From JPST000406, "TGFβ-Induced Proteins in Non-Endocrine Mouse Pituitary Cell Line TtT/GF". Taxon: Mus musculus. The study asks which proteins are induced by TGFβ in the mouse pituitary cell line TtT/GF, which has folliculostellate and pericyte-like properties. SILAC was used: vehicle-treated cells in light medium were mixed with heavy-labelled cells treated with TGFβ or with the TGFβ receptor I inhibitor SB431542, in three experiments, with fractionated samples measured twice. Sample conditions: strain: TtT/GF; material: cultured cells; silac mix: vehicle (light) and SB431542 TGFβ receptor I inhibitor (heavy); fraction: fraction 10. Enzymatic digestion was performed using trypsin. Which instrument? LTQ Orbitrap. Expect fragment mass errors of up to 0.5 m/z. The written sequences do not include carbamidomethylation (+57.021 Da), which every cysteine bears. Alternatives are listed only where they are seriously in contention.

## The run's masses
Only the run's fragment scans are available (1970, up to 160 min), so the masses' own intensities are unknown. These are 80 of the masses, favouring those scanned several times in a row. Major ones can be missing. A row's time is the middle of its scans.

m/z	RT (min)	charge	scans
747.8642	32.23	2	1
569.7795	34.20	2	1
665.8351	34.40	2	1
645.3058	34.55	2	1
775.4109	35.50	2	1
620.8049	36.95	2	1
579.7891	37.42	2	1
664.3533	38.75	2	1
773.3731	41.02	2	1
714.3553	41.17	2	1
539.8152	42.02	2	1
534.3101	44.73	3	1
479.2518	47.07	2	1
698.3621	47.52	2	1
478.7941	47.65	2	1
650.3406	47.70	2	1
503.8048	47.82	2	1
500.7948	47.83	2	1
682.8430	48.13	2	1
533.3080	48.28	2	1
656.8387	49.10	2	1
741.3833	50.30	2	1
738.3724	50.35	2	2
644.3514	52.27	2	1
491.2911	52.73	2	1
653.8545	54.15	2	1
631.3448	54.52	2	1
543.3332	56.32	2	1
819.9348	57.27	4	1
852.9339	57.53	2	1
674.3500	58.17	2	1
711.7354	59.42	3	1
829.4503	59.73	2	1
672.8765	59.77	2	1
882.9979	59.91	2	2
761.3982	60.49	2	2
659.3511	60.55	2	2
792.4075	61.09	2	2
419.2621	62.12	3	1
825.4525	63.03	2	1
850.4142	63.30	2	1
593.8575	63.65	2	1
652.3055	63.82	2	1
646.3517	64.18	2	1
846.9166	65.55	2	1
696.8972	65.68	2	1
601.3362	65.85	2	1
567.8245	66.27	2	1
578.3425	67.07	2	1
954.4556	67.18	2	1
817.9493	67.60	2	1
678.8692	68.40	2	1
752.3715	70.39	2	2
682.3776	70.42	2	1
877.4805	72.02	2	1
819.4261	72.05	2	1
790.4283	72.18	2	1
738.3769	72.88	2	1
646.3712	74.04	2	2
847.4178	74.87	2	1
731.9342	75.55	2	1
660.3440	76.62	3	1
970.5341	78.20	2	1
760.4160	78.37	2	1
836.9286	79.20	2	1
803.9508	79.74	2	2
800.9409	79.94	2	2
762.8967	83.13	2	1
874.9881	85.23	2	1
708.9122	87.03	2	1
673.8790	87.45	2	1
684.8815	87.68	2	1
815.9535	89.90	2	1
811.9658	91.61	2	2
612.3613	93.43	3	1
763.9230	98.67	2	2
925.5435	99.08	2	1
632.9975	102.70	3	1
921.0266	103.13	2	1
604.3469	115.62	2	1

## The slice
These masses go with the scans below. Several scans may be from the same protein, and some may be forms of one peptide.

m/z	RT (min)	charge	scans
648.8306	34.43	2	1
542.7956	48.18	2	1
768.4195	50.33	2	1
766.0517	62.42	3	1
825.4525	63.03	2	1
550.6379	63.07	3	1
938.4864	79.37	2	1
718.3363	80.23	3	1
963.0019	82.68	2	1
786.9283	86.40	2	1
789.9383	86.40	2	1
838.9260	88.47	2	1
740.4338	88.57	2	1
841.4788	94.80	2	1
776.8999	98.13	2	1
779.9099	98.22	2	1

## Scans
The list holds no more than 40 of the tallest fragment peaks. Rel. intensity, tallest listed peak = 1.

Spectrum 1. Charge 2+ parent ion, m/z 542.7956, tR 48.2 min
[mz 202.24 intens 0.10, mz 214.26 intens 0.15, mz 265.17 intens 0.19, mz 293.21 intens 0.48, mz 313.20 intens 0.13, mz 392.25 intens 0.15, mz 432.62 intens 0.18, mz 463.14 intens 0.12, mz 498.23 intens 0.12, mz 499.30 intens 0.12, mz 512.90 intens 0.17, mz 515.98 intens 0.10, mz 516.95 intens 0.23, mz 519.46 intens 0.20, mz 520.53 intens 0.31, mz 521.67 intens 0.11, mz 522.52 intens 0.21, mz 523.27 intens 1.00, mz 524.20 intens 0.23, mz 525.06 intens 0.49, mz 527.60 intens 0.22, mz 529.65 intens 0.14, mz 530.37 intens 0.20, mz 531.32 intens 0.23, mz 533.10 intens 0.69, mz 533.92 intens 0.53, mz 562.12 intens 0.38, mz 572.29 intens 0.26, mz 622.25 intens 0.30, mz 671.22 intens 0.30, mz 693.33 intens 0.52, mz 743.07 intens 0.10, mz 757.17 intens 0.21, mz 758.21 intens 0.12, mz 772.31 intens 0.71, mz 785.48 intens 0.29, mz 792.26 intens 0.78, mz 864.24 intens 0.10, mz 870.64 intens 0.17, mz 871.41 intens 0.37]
Annotated peaks: 313.20 = y2 +CK(+6), 523.27 = y4 +PL, 622.25 = y5 +V, 693.33 = y6 +A, 792.26 = y7 +V, 293.21 = b2 +YE, 392.25 = b3 +V, 463.14 = b4 +A, 562.12 = b5 +V, 772.31 = b7 +PL, 265.17 = a2, 524.20 = y4 isotope
Top hit: YEVAVPLCK(+6)
Estimated confidence: 99%

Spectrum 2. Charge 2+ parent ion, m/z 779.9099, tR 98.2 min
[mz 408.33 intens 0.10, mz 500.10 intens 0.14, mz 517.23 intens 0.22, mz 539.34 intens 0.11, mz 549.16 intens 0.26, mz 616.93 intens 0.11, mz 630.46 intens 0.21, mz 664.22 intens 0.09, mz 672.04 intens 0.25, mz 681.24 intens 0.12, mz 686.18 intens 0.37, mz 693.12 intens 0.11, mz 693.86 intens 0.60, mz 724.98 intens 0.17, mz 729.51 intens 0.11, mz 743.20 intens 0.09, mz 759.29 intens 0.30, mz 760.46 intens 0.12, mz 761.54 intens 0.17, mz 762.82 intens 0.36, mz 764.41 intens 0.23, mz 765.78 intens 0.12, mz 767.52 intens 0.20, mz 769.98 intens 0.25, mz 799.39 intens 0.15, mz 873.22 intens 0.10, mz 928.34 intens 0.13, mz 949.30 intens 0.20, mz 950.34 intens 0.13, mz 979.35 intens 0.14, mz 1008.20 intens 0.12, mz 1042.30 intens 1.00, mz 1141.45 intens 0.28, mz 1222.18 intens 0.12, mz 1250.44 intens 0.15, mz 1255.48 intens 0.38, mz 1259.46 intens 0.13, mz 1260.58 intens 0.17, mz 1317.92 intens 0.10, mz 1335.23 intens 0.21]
Annotated peaks: 408.33 = y4, 539.34 = y5 +M, 686.18 = y6 +F, 799.39 = y7 +I, 928.34 = y8 +E, 1042.30 = y9 +N, 1141.45 = y10 +V, 1255.48 = y11 +N, 693.86 = y12++ +M, 729.51 = y13++ +A, 517.23 = b5, 873.22 = b8 +NEI, 500.10 = b5-NH3, 743.20 = b7-NH3
Top hit: TAMNVNEIFMAIAK(+6)
Estimated confidence: 99%

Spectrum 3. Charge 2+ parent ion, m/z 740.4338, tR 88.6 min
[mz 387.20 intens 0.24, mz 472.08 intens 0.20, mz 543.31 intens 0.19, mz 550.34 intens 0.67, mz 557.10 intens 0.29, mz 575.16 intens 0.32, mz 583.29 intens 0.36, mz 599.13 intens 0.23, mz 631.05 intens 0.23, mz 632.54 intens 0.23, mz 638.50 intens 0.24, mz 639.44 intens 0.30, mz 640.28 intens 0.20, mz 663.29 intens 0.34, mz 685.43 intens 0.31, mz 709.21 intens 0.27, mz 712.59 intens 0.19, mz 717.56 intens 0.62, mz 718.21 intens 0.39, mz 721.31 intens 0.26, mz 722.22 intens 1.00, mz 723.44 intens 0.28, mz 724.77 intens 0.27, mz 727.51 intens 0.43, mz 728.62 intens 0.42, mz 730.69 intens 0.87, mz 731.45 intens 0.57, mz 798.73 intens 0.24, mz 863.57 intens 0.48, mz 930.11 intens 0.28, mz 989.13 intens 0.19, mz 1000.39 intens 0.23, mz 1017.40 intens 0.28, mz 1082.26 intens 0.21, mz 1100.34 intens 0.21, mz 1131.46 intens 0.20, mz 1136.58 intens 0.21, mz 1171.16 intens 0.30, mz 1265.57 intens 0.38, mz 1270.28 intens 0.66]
Annotated peaks: 550.34 = y6, 663.29 = y7 +I, 863.57 = y9 +SL, 1136.58 = y11 +CI, 1265.57 = y12 +E, 1100.34 = b10, 599.13 = b5-H2O
Top hit: TIECISLIGLAVGK(+6)
Estimated confidence: 99%

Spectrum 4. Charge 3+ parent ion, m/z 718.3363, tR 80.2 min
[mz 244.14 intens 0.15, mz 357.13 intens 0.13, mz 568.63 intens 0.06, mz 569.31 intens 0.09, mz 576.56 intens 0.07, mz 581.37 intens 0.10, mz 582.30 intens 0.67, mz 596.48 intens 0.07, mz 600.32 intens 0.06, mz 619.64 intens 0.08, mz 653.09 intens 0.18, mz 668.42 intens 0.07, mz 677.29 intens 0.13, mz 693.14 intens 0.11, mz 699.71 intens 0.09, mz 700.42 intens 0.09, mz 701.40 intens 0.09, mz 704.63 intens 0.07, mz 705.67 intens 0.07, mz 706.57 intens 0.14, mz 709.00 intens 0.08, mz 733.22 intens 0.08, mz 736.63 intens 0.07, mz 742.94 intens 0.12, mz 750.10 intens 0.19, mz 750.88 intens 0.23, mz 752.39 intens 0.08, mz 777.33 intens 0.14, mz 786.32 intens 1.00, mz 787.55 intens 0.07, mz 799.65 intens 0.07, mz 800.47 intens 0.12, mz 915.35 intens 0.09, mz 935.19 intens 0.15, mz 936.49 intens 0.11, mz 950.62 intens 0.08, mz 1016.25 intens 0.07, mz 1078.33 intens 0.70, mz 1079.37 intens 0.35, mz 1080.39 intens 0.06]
Annotated peaks: 582.30 = y5, 653.09 = y6 +A, 800.47 = y7 +F, 915.35 = y8 +D, 1016.25 = y9 +T, 750.10 = b7, 935.19 = b9 +GQ, 569.31 = b11++ +MA, 619.64 = b12++ +T, 677.29 = b13++ +D, 750.88 = b14++ +F, 786.32 = b15++ +A, 693.14 = y13-H2O++, 742.94 = y14-H2O++, 733.22 = b7-NH3, 668.42 = b13-H2O++, 777.33 = b15-H2O++
Top hit: YAACNAVGQMATDFAPGFQK(+6)
Estimated confidence: 90%

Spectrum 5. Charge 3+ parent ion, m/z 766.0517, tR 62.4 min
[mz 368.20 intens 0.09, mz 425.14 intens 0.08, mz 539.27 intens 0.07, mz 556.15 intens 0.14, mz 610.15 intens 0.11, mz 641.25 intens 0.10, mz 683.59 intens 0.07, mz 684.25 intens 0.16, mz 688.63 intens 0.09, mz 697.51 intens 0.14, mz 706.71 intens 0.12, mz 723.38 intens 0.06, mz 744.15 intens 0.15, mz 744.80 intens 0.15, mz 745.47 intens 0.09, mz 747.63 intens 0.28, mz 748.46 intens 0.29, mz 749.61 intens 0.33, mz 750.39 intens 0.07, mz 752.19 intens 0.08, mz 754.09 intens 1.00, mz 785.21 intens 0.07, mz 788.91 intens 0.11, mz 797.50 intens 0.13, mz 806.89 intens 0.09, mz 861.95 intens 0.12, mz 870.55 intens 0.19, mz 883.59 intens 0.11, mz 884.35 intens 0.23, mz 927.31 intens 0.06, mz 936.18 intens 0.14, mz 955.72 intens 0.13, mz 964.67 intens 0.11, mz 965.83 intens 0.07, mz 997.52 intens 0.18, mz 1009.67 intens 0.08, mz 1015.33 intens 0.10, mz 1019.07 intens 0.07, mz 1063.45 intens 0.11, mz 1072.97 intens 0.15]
Annotated peaks: 368.20 = y3 +TNK(+6), 425.14 = y4 +G, 556.15 = y5 +M, 684.25 = y6 +Q, 797.50 = y7 +L, 884.35 = y8 +S, 997.52 = y9 +I, 1019.07 = y18++, 610.15 = b5, 706.71 = b12++, 806.89 = b14++ +SL, 1015.33 = b18++, 1072.97 = b19++ +N, 539.27 = y5-NH3, 641.25 = b11-H2O++, 861.95 = b15-H2O++, 927.31 = b16-H2O++, 1063.45 = b19-H2O++
Top hit: MQTDK(+6)PFDQTTISLQMGTNK(+6)
Estimated confidence: 99%

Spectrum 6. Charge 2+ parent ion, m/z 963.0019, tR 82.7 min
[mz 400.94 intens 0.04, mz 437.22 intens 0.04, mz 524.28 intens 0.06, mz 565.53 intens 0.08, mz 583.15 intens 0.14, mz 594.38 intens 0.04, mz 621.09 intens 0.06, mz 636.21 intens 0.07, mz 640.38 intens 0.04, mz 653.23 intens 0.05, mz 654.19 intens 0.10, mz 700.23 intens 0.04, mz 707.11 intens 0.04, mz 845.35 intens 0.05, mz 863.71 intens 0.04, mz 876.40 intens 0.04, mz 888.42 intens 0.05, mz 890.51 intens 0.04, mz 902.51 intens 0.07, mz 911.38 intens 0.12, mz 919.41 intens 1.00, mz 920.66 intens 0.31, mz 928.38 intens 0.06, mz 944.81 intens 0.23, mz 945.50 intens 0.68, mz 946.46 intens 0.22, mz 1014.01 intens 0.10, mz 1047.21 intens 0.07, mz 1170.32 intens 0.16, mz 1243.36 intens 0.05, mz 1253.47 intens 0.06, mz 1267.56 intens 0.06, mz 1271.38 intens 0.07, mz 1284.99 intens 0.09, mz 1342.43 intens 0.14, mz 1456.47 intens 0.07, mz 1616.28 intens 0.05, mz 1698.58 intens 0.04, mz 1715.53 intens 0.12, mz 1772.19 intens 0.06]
Annotated peaks: 583.15 = y5, 654.19 = y6 +A, 1014.01 = y9 +CTV, 1170.32 = y11 +GV, 640.38 = b6, 911.38 = b9 +DGV, 1271.38 = b12 +CTV, 1342.43 = b13 +A, 1456.47 = b14 +N, 1715.53 = b16 +CV, 636.21 = y6-H2O, 524.28 = b5-NH3, 1253.47 = b12-H2O, 1698.58 = b16-NH3, 1243.36 = a12
Top hit: VSQLLVDGVCTVANCVGK(+6)
Estimated confidence: 90%

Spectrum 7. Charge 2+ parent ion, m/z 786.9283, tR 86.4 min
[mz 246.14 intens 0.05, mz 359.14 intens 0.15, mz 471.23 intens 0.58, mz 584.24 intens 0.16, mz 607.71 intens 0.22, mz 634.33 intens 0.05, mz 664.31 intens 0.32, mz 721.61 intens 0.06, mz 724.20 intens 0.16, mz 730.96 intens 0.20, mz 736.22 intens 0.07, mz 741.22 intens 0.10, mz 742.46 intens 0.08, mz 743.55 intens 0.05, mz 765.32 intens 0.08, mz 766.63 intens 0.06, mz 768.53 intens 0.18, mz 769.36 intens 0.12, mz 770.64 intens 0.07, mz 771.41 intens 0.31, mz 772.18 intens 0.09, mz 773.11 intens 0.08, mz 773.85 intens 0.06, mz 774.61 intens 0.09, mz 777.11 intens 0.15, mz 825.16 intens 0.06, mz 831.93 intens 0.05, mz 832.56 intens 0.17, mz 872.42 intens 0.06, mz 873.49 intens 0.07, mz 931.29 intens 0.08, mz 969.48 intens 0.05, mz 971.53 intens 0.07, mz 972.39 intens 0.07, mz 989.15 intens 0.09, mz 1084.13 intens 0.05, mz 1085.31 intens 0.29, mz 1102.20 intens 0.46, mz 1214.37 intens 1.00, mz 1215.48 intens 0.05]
Annotated peaks: 471.23 = y4, 584.24 = y5 +L, 730.96 = y6 +F, 832.56 = y7 +T, 931.29 = y8 +V, 1214.37 = y11 +PGE, 607.71 = y11++, 664.31 = y12++ +L, 246.14 = b2 +MN, 359.14 = b3 +L, 741.22 = b7, 989.15 = b9 +TF, 1102.20 = b10 +L, 724.20 = b7-NH3, 825.16 = b8-NH3, 972.39 = b9-NH3, 1085.31 = b10-NH3, 1215.48 = y11 isotope
Top hit: MNLPGEVTFLPLNK
Estimated confidence: 99%

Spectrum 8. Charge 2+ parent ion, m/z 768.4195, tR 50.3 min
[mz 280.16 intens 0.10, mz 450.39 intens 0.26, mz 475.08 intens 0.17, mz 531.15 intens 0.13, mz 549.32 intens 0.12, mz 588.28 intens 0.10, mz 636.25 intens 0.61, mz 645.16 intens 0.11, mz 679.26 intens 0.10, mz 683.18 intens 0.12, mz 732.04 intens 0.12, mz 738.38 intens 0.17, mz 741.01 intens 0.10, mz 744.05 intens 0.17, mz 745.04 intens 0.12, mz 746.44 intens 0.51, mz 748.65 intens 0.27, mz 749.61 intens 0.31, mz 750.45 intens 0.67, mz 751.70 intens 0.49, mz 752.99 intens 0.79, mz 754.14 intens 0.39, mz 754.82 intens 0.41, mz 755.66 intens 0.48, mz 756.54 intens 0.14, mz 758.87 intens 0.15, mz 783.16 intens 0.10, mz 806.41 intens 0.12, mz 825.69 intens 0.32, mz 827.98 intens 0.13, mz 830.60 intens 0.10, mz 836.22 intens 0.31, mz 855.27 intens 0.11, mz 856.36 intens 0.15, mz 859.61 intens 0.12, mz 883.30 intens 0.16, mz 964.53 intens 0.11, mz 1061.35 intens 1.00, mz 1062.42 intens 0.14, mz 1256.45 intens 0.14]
Annotated peaks: 280.16 = y2 +VR(+6), 450.39 = y4 +GI, 549.32 = y5 +V, 636.25 = y6 +S, 836.22 = y8 +AE, 964.53 = y9 +Q, 1061.35 = y10 +P, 588.28 = y11++ +N, 645.16 = y12++ +N, 475.08 = b4, 1256.45 = b12, 683.18 = b6-NH3, 883.30 = b8-NH3, 531.15 = y5-H2O or y10++, 1062.42 = y10 isotope
Top hit: VFNNPQAESVGIVR(+6)
Estimated confidence: 99%

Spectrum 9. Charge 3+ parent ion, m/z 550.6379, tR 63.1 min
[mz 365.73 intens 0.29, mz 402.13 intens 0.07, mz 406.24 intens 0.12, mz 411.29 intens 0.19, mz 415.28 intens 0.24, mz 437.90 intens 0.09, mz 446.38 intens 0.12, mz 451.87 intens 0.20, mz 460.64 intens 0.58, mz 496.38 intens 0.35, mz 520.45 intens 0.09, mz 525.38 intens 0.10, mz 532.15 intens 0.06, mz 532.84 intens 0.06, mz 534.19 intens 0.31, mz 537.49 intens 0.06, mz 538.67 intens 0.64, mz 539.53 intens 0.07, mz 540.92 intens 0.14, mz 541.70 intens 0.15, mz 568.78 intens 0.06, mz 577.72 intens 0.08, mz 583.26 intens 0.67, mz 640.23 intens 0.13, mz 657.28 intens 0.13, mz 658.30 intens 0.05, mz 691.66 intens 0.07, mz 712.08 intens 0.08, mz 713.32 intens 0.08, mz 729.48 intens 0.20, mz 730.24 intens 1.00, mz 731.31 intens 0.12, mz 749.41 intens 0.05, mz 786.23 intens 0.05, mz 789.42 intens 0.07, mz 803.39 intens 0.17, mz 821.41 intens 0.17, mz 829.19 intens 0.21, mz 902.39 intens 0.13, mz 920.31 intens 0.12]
Annotated peaks: 583.26 = y5, 730.24 = y6 +F, 365.73 = y6++, 829.19 = y7 +V, 415.28 = y7++, 821.41 = b7, 411.29 = b7++, 920.31 = b8 +V, 460.64 = b8++, 534.19 = b9++ +F, 577.72 = b10++ +S, 691.66 = b12++ +NN, 749.41 = b13++ +D, 713.32 = y6-NH3, 406.24 = y7-H2O++, 803.39 = b7-H2O, 402.13 = b7-H2O++, 451.87 = b8-H2O++, 525.38 = b9-H2O++, 568.78 = b10-H2O++, 496.38 = y4 or y8++, 731.31 = y6 isotope
Top hit: EK(+6)PLALYVFSNNDK(+6)
Estimated confidence: 99%

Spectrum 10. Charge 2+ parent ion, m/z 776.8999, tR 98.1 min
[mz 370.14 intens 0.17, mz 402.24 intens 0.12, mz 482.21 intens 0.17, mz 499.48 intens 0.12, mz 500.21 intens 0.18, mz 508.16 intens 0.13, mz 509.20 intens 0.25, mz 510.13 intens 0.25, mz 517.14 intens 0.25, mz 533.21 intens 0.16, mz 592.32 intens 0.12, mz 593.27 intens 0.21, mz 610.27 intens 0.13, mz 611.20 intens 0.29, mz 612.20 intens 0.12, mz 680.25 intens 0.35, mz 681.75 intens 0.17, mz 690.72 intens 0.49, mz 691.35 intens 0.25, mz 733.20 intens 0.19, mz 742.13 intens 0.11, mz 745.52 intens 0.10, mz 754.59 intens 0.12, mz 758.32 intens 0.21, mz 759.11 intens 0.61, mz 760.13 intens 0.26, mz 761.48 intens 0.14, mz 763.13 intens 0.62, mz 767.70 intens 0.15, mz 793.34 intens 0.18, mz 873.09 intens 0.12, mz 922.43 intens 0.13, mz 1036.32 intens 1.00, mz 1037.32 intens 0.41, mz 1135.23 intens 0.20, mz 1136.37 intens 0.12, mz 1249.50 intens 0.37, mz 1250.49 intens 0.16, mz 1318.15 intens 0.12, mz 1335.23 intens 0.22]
Relative to scan 2, the neutral mass is about 6.02 Da lighter. Recurring here: that scan's b5. Shifted by that mass: that scan's y4 to 402.24, y5 to 533.21, y6 to 680.25, y7 to 793.34, y8 to 922.43.
Annotated peaks: 402.24 = y4, 533.21 = y5 +M, 680.25 = y6 +F, 793.34 = y7 +I, 922.43 = y8 +E, 1036.32 = y9 +N, 1249.50 = y11 +NV, 690.72 = y12++ +M, 517.14 = b5, 681.75 = y12-H2O++, 500.21 = b5-NH3, 742.13 = b7-H2O, 767.70 = precursor-H2O++, 1037.32 = y9 isotope, 1250.49 = y11 isotope
Top hit: TAMNVNEIFMAIAK
Estimated confidence: 99%

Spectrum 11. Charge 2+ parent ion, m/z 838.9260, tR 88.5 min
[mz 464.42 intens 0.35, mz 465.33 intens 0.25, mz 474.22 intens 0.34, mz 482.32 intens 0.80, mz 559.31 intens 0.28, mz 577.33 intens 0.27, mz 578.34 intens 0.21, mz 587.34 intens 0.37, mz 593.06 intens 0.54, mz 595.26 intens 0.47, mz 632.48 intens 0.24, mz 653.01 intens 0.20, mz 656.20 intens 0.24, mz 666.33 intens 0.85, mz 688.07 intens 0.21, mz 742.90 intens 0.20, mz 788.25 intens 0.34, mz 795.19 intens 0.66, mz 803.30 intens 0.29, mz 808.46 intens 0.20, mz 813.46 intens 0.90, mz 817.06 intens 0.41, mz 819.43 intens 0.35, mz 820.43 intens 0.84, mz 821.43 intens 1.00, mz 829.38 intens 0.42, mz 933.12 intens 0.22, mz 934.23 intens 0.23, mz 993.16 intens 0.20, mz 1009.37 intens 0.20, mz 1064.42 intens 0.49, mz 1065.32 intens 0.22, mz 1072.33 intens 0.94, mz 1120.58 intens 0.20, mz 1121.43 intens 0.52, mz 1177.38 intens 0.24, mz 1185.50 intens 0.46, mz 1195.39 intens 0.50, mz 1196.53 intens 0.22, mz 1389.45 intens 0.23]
Annotated peaks: 482.32 = y4, 595.26 = y5 +I, 666.33 = y6 +A, 813.46 = y7 +F, 1072.33 = y9 +CV, 1185.50 = y10 +L, 1389.45 = y12 +GF, 788.25 = y14++ +GE, 1195.39 = b11, 474.22 = b5-H2O, 587.34 = b6-H2O, 1064.42 = b10-H2O, 1177.38 = b11-H2O, 577.33 = y5-H2O or a6, 1065.32 = b10-H2O isotope, 1196.53 = b11 isotope
Top hit: TGEGFLCVFAINNTK(+6)
Estimated confidence: 99%

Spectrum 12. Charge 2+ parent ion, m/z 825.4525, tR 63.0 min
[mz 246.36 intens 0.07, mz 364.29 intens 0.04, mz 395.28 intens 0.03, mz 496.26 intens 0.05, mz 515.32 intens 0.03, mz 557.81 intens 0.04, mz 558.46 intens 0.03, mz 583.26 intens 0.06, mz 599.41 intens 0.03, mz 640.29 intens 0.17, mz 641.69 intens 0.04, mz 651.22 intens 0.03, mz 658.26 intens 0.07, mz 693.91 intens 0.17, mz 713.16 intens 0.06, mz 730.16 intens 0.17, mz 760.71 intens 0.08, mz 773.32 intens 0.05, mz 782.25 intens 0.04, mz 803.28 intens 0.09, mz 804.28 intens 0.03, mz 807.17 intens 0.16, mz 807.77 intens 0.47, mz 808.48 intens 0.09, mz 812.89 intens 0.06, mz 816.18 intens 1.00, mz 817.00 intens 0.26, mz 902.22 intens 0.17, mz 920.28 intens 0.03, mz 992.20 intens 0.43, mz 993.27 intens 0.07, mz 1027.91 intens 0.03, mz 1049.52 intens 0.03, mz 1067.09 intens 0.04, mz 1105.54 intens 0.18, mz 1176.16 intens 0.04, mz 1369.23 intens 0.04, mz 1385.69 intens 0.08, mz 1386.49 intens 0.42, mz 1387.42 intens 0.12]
Same neutral mass as scan 9, at another charge and at about the same time. Recurring here: scan 9's b8, y5 and y6.
Annotated peaks: 496.26 = y4, 583.26 = y5 +S, 730.16 = y6 +F, 992.20 = y8 +YV, 1105.54 = y9 +L, 1386.49 = y12 +PLA, 693.91 = y12++, 760.71 = y13++ +K(+6), 658.26 = b6, 920.28 = b8 +YV, 713.16 = y6-NH3, 640.29 = b6-H2O, 803.28 = b7-H2O, 902.22 = b8-H2O, 1049.52 = b9-H2O, 816.18 = precursor-H2O++, 993.27 = y8 isotope, 1387.42 = y12 isotope
Top hit: EK(+6)PLALYVFSNNDK(+6)
Estimated confidence: 99%

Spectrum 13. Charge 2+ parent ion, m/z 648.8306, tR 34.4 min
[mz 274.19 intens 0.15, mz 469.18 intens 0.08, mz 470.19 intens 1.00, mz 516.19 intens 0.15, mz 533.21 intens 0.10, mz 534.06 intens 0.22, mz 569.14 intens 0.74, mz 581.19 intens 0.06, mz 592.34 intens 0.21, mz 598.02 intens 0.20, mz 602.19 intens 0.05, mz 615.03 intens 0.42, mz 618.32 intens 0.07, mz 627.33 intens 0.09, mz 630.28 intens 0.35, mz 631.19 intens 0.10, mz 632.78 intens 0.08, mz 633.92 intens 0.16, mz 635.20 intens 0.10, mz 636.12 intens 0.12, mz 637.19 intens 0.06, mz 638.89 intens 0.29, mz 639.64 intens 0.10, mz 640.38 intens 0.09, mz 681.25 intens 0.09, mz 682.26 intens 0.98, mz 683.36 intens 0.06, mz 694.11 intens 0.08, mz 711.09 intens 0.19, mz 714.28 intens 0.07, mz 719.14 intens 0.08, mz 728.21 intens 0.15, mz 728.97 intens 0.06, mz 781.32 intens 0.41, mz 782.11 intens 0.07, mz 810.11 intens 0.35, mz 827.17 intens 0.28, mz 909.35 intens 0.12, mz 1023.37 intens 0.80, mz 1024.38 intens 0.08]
Annotated peaks: 470.19 = y3 +CER(+6), 569.14 = y4 +V, 682.26 = y5 +L, 781.32 = y6 +V, 909.35 = y7 +Q, 1023.37 = y8 +N, 592.34 = y9++ +C, 274.19 = b2 +IC, 516.19 = b4 +NQ, 615.03 = b5 +V, 728.21 = b6 +L, 639.64 = precursor-H2O++, 683.36 = y5 isotope, 1024.38 = y8 isotope
Top hit: ICNQVLVCER(+6)
Estimated confidence: 99%

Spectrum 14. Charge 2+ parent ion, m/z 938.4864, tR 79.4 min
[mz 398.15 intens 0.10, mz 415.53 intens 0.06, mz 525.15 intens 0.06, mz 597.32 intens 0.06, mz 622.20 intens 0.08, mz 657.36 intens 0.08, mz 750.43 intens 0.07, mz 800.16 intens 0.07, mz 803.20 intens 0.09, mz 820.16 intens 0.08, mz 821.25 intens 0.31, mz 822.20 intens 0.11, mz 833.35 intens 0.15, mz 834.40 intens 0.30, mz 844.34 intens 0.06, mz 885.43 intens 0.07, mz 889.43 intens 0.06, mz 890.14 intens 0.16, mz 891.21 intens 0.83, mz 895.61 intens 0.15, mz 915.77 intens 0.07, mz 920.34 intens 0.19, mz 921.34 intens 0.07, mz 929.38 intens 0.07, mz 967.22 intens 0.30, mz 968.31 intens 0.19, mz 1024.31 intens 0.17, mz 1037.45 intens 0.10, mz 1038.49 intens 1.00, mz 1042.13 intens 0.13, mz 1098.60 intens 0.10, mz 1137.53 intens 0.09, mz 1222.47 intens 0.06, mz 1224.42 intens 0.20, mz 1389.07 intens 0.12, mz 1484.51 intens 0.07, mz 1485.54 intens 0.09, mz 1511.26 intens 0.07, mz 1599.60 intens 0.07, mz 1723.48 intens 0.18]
Annotated peaks: 622.20 = y6, 834.40 = y8 +PD, 891.21 = y9 +G, 1038.49 = y10 +F, 1137.53 = y11 +V, 1224.42 = y12 +S, 1485.54 = y14 +TC, 1599.60 = y15 +N, 800.16 = y15++, 1042.13 = b9, 1511.26 = b14, 1723.48 = b16 +LV, 820.16 = b7-H2O, 821.25 = b7-NH3, 967.22 = b8-H2O, 1024.31 = b9-H2O, 929.38 = precursor-H2O++, 822.20 = b7-NH3 isotope
Top hit: LYNTCSVFGPDGSLLVK(+6)
Estimated confidence: 99%

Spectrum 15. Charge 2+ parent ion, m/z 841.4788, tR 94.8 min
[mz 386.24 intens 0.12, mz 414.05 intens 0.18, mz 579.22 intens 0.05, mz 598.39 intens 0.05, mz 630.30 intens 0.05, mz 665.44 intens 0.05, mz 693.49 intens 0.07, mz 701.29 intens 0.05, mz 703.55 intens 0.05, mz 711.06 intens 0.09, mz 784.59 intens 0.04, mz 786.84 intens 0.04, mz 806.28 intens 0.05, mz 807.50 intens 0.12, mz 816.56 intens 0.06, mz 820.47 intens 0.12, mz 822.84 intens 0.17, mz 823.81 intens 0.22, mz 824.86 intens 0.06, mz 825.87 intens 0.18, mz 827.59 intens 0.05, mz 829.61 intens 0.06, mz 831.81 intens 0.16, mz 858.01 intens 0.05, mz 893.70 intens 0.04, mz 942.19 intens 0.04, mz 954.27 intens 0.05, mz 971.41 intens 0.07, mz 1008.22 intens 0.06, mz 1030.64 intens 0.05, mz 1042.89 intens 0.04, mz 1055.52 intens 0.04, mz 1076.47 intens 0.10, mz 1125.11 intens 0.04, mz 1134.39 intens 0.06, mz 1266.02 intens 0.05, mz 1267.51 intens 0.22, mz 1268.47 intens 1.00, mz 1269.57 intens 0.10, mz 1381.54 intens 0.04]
Annotated peaks: 1268.47 = y12, 1381.54 = y13 +I, 414.05 = b4, 806.28 = b8-H2O, 386.24 = a4, 711.06 = y7 or b7, 1269.57 = y12 isotope
Top hit: VSNIPSLIFLDATTGK(+6)
Estimated confidence: 75%
Could also be: other, probability 25%

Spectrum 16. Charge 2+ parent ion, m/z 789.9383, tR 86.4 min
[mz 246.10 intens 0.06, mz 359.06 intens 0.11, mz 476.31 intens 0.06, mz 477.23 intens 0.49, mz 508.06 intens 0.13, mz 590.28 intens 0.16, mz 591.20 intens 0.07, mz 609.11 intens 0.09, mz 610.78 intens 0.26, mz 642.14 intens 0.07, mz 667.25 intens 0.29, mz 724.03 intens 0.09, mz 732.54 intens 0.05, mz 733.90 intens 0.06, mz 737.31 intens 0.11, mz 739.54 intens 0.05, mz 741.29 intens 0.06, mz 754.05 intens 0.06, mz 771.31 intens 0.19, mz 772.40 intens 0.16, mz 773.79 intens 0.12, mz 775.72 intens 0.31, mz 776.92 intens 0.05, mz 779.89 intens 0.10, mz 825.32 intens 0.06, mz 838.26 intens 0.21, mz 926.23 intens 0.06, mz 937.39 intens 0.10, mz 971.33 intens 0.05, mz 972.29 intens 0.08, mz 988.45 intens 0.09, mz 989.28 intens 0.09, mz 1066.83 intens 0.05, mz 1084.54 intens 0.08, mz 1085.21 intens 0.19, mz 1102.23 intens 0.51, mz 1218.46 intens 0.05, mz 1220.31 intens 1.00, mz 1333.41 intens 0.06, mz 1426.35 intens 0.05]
Compared with scan 7, this peptide measures about 6.02 Da heavier. Shared peaks include that scan's b2, b3, b7 and b10. Shifted by that mass: that scan's y4 to 477.23, y5 to 590.28, y6 to 737.31, y7 to 838.26, y8 to 937.39.
Annotated peaks: 477.23 = y4, 590.28 = y5 +L, 737.31 = y6 +F, 838.26 = y7 +T, 937.39 = y8 +V, 1220.31 = y11 +PGE, 610.78 = y11++, 667.25 = y12++ +L, 246.10 = b2 +MN, 359.06 = b3 +L, 642.14 = b6 +PGE, 741.29 = b7 +V, 1102.23 = b10 +TFL, 825.32 = b8-NH3, 971.33 = b9-H2O, 972.29 = b9-NH3, 724.03 = b7-NH3 or y13++, 591.20 = y5 isotope
Top hit: MNLPGEVTFLPLNK(+6)
Estimated confidence: 99%

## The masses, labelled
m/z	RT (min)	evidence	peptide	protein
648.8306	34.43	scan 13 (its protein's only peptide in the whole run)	ICNQVLVCER(+6)	Sucla2 (rests on one peptide)
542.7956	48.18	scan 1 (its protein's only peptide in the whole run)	YEVAVPLCK(+6)	Klc2 (or a close relative) (rests on one peptide)
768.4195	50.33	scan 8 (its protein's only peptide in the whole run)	VFNNPQAESVGIVR(+6)	Mlkl (rests on one peptide)
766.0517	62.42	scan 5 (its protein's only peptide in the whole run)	MQTDK(+6)PFDQTTISLQMGTNK(+6)	Cnn3 (rests on one peptide)
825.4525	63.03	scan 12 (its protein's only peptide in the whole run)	EK(+6)PLALYVFSNNDK(+6)	Aldh3a1 (rests on one peptide)
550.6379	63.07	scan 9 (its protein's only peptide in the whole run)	EK(+6)PLALYVFSNNDK(+6)	Aldh3a1 (rests on one peptide)
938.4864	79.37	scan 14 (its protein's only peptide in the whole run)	LYNTCSVFGPDGSLLVK(+6)	Nit2 (rests on one peptide)
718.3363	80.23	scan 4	YAACNAVGQMATDFAPGFQK(+6)	Ipo5
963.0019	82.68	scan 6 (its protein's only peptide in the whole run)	VSQLLVDGVCTVANCVGK(+6)	Spart (rests on one peptide)
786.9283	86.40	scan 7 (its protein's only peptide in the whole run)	MNLPGEVTFLPLNK	Smc3 (rests on one peptide)
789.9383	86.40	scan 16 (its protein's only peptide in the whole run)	MNLPGEVTFLPLNK(+6)	Smc3 (rests on one peptide)
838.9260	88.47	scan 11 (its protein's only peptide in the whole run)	TGEGFLCVFAINNTK(+6)	Kras (or a close relative) (rests on one peptide)
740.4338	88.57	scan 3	TIECISLIGLAVGK(+6)	Ipo5
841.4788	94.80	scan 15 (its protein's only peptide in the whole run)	VSNIPSLIFLDATTGK(+6) (uncertain)	Nxn, if the peptide is right (rests on one peptide)
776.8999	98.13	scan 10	TAMNVNEIFMAIAK	Rab5c
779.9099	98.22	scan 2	TAMNVNEIFMAIAK(+6)	Rab5c

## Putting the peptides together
- Scans 3 and 4: 2 peptides of Importin-5 (Ipo5, Q8BKC5). These scans cover residues 417-436 and 557-570 of its 1097 residues.